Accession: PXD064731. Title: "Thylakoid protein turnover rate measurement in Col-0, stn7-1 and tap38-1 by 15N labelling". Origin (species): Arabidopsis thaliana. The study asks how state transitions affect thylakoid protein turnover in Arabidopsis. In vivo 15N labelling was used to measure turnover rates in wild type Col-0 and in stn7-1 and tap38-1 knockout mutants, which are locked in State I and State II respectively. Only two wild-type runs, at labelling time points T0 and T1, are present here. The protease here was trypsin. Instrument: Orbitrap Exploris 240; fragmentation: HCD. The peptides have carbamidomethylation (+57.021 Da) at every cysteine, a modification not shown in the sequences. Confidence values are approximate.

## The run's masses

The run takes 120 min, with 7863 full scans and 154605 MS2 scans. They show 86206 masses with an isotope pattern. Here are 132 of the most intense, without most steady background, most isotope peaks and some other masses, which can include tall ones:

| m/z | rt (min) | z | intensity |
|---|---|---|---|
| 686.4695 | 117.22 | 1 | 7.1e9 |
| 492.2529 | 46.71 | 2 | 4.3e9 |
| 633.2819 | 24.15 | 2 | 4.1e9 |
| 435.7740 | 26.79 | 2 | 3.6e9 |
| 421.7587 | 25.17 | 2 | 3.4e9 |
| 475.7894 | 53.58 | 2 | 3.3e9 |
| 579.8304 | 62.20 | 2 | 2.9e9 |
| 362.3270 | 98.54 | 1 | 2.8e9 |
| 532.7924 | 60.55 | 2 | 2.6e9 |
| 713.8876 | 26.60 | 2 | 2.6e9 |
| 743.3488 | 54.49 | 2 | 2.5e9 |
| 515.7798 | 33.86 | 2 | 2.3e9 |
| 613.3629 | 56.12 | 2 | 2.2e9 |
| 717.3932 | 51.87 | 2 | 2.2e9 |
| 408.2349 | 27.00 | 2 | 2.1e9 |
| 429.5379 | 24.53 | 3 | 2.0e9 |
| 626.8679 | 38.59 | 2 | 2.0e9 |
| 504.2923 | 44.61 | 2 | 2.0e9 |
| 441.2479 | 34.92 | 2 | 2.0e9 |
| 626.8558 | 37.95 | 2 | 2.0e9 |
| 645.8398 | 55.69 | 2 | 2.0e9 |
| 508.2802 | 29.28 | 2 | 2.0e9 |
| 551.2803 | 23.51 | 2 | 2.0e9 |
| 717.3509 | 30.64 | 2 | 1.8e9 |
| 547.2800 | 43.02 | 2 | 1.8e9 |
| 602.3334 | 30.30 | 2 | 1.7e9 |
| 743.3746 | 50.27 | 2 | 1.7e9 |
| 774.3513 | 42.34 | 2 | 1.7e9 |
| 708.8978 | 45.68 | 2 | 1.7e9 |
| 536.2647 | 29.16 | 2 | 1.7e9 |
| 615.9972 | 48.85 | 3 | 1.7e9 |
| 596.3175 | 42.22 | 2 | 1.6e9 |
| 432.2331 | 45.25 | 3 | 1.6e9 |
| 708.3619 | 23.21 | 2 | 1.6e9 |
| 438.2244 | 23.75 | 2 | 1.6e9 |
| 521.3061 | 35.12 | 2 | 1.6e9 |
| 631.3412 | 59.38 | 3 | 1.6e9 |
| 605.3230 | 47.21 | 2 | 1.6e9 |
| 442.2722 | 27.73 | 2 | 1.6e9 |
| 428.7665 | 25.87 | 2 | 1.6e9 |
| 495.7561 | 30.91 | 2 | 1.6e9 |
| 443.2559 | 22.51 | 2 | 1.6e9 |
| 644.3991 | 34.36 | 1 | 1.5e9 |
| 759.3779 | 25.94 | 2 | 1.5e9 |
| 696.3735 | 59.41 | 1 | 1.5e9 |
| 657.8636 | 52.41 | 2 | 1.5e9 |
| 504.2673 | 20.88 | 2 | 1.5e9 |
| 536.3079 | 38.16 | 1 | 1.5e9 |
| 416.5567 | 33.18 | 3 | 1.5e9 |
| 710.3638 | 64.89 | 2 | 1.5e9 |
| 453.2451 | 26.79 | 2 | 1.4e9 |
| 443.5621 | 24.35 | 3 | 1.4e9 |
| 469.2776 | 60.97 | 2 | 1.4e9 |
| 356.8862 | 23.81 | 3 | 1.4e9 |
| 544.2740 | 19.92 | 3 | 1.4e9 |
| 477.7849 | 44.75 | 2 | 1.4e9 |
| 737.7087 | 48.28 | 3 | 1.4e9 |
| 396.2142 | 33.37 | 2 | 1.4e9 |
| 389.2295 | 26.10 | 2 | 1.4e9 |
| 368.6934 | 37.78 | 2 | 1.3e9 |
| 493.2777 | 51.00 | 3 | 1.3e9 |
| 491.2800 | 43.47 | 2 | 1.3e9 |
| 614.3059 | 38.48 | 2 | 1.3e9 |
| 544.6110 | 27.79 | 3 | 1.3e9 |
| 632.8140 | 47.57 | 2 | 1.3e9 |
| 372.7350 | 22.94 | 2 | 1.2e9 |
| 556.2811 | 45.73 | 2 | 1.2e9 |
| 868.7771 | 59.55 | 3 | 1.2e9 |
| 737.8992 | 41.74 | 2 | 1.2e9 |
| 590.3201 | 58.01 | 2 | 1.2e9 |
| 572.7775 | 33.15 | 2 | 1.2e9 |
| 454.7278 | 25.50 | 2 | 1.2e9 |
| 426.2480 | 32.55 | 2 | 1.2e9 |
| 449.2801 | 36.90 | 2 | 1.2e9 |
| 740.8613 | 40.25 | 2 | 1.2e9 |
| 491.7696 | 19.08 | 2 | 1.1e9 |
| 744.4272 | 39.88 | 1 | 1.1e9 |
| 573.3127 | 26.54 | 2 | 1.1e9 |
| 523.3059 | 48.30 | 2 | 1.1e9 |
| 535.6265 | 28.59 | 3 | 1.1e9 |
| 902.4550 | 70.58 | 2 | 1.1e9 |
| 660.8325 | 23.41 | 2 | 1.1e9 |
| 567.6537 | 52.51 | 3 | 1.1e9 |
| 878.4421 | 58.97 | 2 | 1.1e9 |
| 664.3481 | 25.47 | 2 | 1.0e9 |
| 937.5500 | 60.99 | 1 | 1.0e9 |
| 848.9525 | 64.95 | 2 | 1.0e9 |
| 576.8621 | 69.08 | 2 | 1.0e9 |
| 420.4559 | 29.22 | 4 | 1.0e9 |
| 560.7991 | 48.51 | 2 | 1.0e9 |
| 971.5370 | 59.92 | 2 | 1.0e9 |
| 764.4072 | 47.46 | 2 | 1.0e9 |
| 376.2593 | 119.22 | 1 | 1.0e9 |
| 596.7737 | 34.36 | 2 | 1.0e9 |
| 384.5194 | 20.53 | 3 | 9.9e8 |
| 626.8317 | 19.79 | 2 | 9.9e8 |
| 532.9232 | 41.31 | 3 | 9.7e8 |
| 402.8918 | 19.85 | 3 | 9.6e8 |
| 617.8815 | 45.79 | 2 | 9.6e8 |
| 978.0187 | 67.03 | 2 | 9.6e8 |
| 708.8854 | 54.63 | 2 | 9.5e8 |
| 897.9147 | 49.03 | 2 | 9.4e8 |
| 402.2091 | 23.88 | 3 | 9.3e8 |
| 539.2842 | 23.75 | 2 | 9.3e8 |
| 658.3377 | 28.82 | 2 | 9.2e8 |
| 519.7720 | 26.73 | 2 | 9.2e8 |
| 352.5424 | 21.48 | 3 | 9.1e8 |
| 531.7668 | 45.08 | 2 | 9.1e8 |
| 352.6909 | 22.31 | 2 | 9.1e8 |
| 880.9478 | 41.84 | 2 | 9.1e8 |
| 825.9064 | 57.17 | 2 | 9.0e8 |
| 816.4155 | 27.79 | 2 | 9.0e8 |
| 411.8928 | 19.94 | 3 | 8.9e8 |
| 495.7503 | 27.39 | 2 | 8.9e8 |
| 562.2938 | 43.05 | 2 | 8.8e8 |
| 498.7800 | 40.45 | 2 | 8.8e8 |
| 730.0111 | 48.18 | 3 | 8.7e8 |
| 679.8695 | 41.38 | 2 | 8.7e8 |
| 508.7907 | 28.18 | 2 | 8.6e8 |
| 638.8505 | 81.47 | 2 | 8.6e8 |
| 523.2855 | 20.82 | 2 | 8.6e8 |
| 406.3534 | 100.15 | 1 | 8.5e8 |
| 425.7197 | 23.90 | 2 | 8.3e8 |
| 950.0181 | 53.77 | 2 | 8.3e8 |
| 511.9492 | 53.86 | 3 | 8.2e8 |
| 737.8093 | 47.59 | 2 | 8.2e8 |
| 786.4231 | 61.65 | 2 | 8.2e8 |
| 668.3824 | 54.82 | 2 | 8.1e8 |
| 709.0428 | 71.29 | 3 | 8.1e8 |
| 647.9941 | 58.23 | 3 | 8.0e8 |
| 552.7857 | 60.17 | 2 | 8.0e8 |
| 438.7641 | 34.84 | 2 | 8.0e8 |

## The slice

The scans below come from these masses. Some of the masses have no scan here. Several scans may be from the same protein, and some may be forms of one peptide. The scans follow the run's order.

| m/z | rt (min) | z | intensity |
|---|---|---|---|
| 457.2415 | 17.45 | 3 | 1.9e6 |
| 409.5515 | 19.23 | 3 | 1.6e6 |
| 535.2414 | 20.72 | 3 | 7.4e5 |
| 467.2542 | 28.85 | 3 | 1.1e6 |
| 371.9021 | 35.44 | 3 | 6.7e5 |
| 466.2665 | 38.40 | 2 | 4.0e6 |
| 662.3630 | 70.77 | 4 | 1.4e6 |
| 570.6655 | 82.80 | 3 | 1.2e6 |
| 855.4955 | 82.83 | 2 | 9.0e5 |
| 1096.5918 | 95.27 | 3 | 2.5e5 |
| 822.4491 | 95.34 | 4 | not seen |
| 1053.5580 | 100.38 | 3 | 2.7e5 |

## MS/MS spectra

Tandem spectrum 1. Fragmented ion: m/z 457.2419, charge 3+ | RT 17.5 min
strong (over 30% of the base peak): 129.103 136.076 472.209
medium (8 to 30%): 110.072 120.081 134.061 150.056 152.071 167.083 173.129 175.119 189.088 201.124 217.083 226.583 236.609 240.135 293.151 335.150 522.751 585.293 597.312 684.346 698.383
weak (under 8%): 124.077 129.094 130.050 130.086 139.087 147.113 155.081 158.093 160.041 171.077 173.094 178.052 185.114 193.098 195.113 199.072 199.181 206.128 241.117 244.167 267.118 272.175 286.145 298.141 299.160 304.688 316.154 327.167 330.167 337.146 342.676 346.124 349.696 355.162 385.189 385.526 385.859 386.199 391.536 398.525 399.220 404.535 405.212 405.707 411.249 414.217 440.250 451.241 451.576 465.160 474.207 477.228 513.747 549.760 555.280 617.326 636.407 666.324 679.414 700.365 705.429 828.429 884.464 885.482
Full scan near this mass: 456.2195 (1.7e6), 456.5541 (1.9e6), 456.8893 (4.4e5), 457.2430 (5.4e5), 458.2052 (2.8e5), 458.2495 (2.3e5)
Interpreted peaks:
175.119 → y1
411.249 → y3
206.128 → y3^2
597.312 → y5
299.160 → y5^2
684.346 → y6
342.676 → y6^2
399.220 → y7^2
884.464 → y8
158.093 → y1-NH3
240.135 → b2-H2O
241.117 → b2-NH3
355.162 → b3-H2O
555.280 → b5-H2O
451.241 → prec-H2O^3
298.141 → DIS-H2O internal
316.154 → DIS internal
110.072 → imm H
451.576 → prec-H2O^3 13C
Best match: EKDISLSGEHVR, high
Source protein: DNA gyrase subunit B, mitochondrial (GYRBM, Q94BZ7) (or a close relative)

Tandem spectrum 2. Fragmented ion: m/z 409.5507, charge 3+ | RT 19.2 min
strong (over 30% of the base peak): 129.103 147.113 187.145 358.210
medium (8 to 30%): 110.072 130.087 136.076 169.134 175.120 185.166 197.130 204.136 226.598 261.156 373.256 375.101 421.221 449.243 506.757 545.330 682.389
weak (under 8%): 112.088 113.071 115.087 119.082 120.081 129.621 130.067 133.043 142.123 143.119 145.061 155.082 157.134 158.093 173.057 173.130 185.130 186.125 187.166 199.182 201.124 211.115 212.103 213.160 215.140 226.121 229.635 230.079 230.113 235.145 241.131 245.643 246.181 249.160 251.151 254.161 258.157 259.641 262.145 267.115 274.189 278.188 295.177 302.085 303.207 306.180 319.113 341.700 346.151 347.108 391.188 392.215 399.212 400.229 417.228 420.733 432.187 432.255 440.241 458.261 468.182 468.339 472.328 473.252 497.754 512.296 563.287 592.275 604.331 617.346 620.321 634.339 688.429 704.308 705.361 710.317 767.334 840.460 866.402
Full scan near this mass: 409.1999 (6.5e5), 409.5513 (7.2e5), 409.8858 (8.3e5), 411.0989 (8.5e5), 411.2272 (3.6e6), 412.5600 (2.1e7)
Interpreted peaks:
147.113 → y1
246.181 → y2
303.207 → y3
545.330 → y5
682.389 → y6
341.700 → y6^2
840.460 → y8
420.733 → y8^2
449.243 → y9^2
506.757 → y10^2
215.140 → b2
129.103 → y1-H2O
130.087 → y1-NH3
440.241 → y9-H2O^2
497.754 → y10-H2O^2
197.130 → b2-H2O
187.145 → a2
230.079 → DGG internal
110.072 → imm H
Best match: TIDGGTHIEGVK, high
Source protein: DNA gyrase subunit B, mitochondrial (GYRBM, Q94BZ7) (or a close relative)

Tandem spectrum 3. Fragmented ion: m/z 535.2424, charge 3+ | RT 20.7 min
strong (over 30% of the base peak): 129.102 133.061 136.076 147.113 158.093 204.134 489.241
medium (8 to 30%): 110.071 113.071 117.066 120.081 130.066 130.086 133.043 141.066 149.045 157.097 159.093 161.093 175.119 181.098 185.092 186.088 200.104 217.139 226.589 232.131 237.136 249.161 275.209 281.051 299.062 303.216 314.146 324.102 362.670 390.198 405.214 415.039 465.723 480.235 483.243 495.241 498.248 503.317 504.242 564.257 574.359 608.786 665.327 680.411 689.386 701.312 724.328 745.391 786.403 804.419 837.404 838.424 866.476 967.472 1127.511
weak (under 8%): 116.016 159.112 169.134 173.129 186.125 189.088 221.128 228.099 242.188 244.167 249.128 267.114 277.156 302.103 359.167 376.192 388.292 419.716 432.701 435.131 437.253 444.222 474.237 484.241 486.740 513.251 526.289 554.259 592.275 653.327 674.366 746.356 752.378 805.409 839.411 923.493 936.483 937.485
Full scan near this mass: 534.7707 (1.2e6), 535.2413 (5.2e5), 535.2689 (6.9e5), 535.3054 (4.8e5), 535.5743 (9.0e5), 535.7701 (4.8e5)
Interpreted peaks:
147.113 → y1
275.209 → y2
388.292 → y3
503.317 → y4
574.359 → y5
689.386 → y6
804.419 → y7
967.472 → y8
484.241 → y8^2
1127.511 → y9
564.257 → y9^2
186.088 → b2
314.146 → b3
129.102 → y1-H2O
130.086 → y1-NH3
786.403 → y7-H2O
701.312 → y11-NH3^2
158.093 → a2
133.043 → imm C(cam)
136.076 → imm Y
Best match: NAQYCYDDADLKK, high
Source protein: DNA gyrase subunit B, mitochondrial (GYRBM, Q94BZ7)

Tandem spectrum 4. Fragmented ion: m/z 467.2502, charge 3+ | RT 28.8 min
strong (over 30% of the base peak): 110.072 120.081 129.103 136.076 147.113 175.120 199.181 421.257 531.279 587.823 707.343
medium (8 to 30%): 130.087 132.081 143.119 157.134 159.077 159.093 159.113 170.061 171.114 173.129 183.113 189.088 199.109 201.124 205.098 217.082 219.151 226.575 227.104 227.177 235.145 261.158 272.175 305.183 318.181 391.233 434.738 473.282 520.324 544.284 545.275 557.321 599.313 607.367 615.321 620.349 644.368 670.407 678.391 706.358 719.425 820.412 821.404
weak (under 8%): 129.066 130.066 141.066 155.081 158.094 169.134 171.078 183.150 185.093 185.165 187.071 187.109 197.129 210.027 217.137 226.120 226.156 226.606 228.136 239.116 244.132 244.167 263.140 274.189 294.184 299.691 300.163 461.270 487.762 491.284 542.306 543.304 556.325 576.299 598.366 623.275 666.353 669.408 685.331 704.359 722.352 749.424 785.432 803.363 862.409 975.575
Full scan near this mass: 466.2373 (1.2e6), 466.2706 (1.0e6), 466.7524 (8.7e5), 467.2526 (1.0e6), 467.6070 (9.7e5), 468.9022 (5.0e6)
Interpreted peaks:
175.120 → y1
274.189 → y2
421.257 → y3
520.324 → y4
607.367 → y5
678.391 → y6
975.575 → y9
187.071 → b2
623.275 → b6
722.352 → b7
158.094 → y1-NH3
862.409 → b9-H2O
159.077 → a2
110.072 → imm H
120.081 → imm F
Best match: GETHPTVASVFVR, high
Source protein: Protein KINESIN LIGHT CHAIN-RELATED 1 (KLCR1, O81629)

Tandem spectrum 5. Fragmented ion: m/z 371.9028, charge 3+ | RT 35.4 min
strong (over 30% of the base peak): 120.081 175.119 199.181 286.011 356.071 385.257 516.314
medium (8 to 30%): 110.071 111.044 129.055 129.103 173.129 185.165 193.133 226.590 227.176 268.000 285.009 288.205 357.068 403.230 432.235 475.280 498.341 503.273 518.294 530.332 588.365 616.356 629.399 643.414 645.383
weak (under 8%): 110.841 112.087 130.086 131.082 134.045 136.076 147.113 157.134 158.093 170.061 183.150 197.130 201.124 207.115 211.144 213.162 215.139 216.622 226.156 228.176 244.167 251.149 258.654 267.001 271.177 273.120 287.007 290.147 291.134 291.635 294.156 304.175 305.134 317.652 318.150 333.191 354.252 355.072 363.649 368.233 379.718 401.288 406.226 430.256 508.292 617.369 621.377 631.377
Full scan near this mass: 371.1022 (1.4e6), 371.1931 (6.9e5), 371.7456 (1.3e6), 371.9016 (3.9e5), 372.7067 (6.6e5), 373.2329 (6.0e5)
Interpreted peaks:
175.119 → y1
288.205 → y2
385.257 → y3
193.133 → y3^2
498.341 → y4
304.175 → b2
432.235 → b3
216.622 → b3^2
503.273 → b4
616.356 → b5
158.093 → y1-NH3
271.177 → y2-NH3
368.233 → y3-NH3
475.280 → a4
588.365 → a5
112.087 → imm R-NH3
120.081 → imm F
Best match: RFQAILPLR, high
Source protein: DNA gyrase subunit B, mitochondrial (GYRBM, Q94BZ7) (or a close relative)

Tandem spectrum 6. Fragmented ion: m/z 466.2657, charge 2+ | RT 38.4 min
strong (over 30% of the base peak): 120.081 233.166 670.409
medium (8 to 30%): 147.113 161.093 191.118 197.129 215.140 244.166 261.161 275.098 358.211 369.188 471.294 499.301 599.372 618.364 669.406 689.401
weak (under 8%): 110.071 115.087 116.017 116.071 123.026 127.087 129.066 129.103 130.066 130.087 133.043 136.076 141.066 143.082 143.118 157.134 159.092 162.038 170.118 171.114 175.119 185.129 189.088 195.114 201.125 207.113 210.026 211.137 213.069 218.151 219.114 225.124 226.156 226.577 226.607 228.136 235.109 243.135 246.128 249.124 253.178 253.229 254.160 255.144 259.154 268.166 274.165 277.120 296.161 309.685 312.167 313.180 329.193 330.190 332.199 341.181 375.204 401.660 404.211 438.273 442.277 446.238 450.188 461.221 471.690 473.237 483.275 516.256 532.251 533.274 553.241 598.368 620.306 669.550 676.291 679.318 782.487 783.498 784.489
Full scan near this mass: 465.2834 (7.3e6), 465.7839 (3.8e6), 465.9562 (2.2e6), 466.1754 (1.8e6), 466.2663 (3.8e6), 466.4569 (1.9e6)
Interpreted peaks:
147.113 → y1
244.166 → y2
358.211 → y3
471.294 → y4
618.364 → y5
309.685 → y5^2
689.401 → y6
243.135 → b2
129.103 → y1-H2O
130.087 → y1-NH3
226.156 → y2-H2O
341.181 → y3-NH3
225.124 → b2-H2O
296.161 → b3-H2O
215.140 → a2
375.204 → FLN internal
446.238 → AFLN internal
120.081 → imm F
Best match: ELAFLNPK, high
Source protein: DNA gyrase subunit B, mitochondrial (GYRBM, Q94BZ7) (or a close relative)
Likely interfering peptide: FIAVGLGPR [z=2] - y1 175.119, b2 261.161, y3 329.193, b3 332.199, y4 442.277, y5 499.301, y6 598.368, y7 669.406, y8 782.487

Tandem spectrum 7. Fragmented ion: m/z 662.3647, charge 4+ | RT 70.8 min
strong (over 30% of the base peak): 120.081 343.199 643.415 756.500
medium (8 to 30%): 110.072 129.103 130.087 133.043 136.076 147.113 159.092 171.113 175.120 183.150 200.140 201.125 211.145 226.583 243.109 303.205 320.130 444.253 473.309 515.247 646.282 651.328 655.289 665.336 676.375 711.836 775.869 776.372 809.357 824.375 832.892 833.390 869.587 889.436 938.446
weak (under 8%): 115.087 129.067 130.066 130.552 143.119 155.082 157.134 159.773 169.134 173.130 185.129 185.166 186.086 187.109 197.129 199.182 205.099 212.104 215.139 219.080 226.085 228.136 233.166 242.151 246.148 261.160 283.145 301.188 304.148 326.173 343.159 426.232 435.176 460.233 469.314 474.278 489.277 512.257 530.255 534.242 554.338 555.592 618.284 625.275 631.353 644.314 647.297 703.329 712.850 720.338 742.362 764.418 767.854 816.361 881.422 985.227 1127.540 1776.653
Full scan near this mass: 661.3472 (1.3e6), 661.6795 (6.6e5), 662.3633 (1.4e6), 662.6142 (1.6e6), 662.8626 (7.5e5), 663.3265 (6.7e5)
Interpreted peaks:
147.113 → y1
303.205 → y3
473.309 → y5
643.415 → y7
756.500 → y8
869.587 → y9
515.247 → b5
646.282 → b6
809.357 → b7
655.289 → b11^2
711.836 → b12^2
775.869 → b13^2
832.892 → b14^2
555.592 → b14^3
889.436 → b15^2
129.103 → y1-H2O
130.087 → y1-NH3
703.329 → b12-NH3^2
824.375 → b14-NH3^2
228.136 → GLG internal
136.076 → imm Y
776.372 → b13^2 13C
833.390 → b14^2 13C
Best match: KDEAAMYKNEEIQNLILGLGLGVK, high
Source protein: DNA gyrase subunit B, mitochondrial (GYRBM, Q94BZ7) (or a close relative)

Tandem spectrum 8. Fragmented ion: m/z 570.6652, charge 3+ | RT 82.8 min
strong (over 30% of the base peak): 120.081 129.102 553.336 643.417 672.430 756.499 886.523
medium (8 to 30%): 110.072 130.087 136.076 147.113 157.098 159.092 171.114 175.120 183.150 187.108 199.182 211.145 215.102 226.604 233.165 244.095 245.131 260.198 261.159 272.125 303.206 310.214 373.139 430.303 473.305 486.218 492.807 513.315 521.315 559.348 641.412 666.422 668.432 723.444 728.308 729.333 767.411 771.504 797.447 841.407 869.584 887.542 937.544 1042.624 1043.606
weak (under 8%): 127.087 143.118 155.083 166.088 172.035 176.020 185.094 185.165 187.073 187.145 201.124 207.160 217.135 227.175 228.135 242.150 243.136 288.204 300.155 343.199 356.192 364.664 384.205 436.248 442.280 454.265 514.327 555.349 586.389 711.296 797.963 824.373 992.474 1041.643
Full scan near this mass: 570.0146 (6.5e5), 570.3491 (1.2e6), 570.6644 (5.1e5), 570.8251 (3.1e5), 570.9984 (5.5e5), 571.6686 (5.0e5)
Compared with scan 7, the neutral mass is about 936.46 Da lighter. Recurring here: that scan's y1, y3, y5, y7, y8 and y9.
Interpreted peaks:
147.113 → y1
303.206 → y3
473.305 → y5
586.389 → y6
643.417 → y7
756.499 → y8
869.584 → y9
244.095 → b2
373.139 → b3
486.218 → b4
728.308 → b6
841.407 → b7
129.102 → y1-H2O
130.087 → y1-NH3
711.296 → b6-NH3
824.373 → b7-NH3
228.135 → GLG internal
356.192 → IQN internal
Best match: NEEIQNLILGLGLGVK, high
Source protein: DNA gyrase subunit B, mitochondrial (GYRBM, Q94BZ7) (or a close relative)
Likely interfering peptide: KDPIVLGVDVIEGILK [z=3] - y2 260.198, y4 430.303, b4 454.265, b5 553.336, y5 559.348, b6 666.422, y6 672.430, b7 723.444, y7 771.504, y8 886.523

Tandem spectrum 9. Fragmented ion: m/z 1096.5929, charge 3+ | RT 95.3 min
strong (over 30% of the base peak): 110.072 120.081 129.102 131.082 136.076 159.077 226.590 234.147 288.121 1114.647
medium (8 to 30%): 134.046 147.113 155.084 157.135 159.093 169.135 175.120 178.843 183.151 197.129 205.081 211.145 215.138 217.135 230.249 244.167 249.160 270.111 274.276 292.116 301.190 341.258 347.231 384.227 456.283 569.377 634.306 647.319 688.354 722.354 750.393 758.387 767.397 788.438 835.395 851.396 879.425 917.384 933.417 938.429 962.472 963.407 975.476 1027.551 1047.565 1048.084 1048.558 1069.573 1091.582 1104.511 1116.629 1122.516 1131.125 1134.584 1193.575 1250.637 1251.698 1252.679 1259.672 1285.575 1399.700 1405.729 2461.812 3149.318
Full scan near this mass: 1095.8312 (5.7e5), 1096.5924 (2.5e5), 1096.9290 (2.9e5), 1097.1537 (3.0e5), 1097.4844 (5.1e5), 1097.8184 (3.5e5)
Interpreted peaks:
147.113 → y1
234.147 → y2
347.231 → y3
1114.647 → y10
1251.698 → y11
341.258 → b3
456.283 → b4
1027.551 → b9
767.397 → b13^2
129.102 → y1-H2O
1250.637 → y21-NH3^2
758.387 → b13-H2O^2
1405.729 → b24-NH3^2
110.072 → imm H
120.081 → imm F
136.076 → imm Y
Best match: KIVDQSVQEYLTEFLELHPDILESIISK picked at isotope +1, fairly high
Source protein: DNA gyrase subunit B, mitochondrial (GYRBM, Q94BZ7)

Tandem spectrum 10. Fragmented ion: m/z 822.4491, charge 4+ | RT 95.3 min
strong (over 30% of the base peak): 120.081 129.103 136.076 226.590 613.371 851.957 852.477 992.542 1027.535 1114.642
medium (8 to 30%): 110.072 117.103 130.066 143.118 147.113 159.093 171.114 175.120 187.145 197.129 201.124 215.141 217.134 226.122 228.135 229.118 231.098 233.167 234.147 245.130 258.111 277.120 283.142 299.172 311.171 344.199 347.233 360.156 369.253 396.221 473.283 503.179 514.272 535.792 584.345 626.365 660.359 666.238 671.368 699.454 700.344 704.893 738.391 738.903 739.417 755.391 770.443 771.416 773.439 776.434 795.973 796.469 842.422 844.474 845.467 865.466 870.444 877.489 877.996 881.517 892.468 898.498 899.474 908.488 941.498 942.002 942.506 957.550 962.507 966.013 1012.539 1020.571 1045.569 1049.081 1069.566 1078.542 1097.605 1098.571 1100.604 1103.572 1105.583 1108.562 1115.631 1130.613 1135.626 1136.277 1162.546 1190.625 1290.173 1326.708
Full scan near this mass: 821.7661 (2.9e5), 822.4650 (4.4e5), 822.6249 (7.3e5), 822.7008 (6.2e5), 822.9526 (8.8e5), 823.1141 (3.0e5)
Interpreted peaks:
147.113 → y1
234.147 → y2
347.233 → y3
1114.642 → y10
877.489 → y15^2
942.002 → y16^2
992.542 → y17^2
1049.081 → y18^2
1130.613 → y19^2
584.345 → b5
671.368 → b6
770.443 → b7
898.498 → b8
1027.535 → b9
514.272 → b9^2
1190.625 → b10
129.103 → y1-H2O
1097.605 → y10-NH3
738.903 → y13-NH3^2
1078.542 → b18-NH3^2
110.072 → imm H
120.081 → imm F
136.076 → imm Y
877.996 → y15^2 13C
942.506 → y16^2 13C
Best match: KIVDQSVQEYLTEFLELHPDILESIISK, fairly high
Source protein: DNA gyrase subunit B, mitochondrial (GYRBM, Q94BZ7)

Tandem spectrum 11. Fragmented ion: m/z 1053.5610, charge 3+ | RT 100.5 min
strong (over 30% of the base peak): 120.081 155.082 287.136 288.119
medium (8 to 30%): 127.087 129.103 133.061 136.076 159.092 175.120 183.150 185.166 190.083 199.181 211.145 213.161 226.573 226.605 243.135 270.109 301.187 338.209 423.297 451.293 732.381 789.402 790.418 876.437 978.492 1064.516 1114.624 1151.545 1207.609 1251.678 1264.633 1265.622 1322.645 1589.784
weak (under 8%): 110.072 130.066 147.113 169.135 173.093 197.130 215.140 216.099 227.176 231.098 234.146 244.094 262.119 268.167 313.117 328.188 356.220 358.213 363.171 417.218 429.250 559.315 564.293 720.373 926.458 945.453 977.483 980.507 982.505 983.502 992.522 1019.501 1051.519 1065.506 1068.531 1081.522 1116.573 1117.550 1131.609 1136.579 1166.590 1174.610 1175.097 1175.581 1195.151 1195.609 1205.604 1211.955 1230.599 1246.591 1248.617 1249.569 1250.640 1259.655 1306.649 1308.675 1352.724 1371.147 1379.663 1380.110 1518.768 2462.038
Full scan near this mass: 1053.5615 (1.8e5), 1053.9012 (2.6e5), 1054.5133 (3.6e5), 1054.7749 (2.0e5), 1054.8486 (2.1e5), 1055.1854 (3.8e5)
Against scan 10, this peptide measures about 128.11 Da lighter. The peaks in common include that scan's y1, y2, y10 and y17^2.
Interpreted peaks:
147.113 → y1
234.146 → y2
1114.624 → y10
1251.678 → y11
992.522 → y17^2
1195.151 → y20^2
1308.675 → y22^2
213.161 → b2
328.188 → b3
1175.581 → b10
1306.649 → b22^2
129.103 → y1-H2O
1250.640 → y21-NH3^2
185.166 → a2
110.072 → imm H
120.081 → imm F
136.076 → imm Y
Best match: IVDQSVQEYLTEFLELHPDILESIISK, fairly high
Source protein: DNA gyrase subunit B, mitochondrial (GYRBM, Q94BZ7)

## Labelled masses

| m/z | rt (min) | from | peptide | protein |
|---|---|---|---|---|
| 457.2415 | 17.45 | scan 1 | EKDISLSGEHVR | GYRBM (or a close relative) |
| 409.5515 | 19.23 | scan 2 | TIDGGTHIEGVK | GYRBM (or a close relative) |
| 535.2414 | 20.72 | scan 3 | NAQYCYDDADLKK | GYRBM |
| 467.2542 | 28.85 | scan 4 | GETHPTVASVFVR | KLCR1 |
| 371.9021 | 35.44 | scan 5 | RFQAILPLR | GYRBM (or a close relative) |
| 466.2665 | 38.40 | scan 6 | ELAFLNPK | GYRBM (or a close relative) |
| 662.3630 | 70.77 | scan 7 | KDEAAMYKNEEIQNLILGLGLGVK | GYRBM (or a close relative) |
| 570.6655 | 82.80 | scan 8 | NEEIQNLILGLGLGVK | GYRBM (or a close relative) |
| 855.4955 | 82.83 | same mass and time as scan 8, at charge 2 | NEEIQNLILGLGLGVK | GYRBM (or a close relative) |
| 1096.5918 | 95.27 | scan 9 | KIVDQSVQEYLTEFLELHPDILESIISK picked at isotope +1 | GYRBM |
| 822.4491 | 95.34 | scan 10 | KIVDQSVQEYLTEFLELHPDILESIISK | GYRBM |
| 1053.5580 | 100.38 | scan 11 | IVDQSVQEYLTEFLELHPDILESIISK | GYRBM |

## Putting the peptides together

- Scans 1, 2, 3, 5, 6, 7, 8, 9, 10 and 11: 9 peptides of DNA gyrase subunit B, mitochondrial (GYRBM, Q94BZ7). These scans cover residues 284-291, 370-381, 400-411, 442-469, 534-542, 551-574 and 637-649 of its 732 residues. 6 of the peptides could also come from a close relative.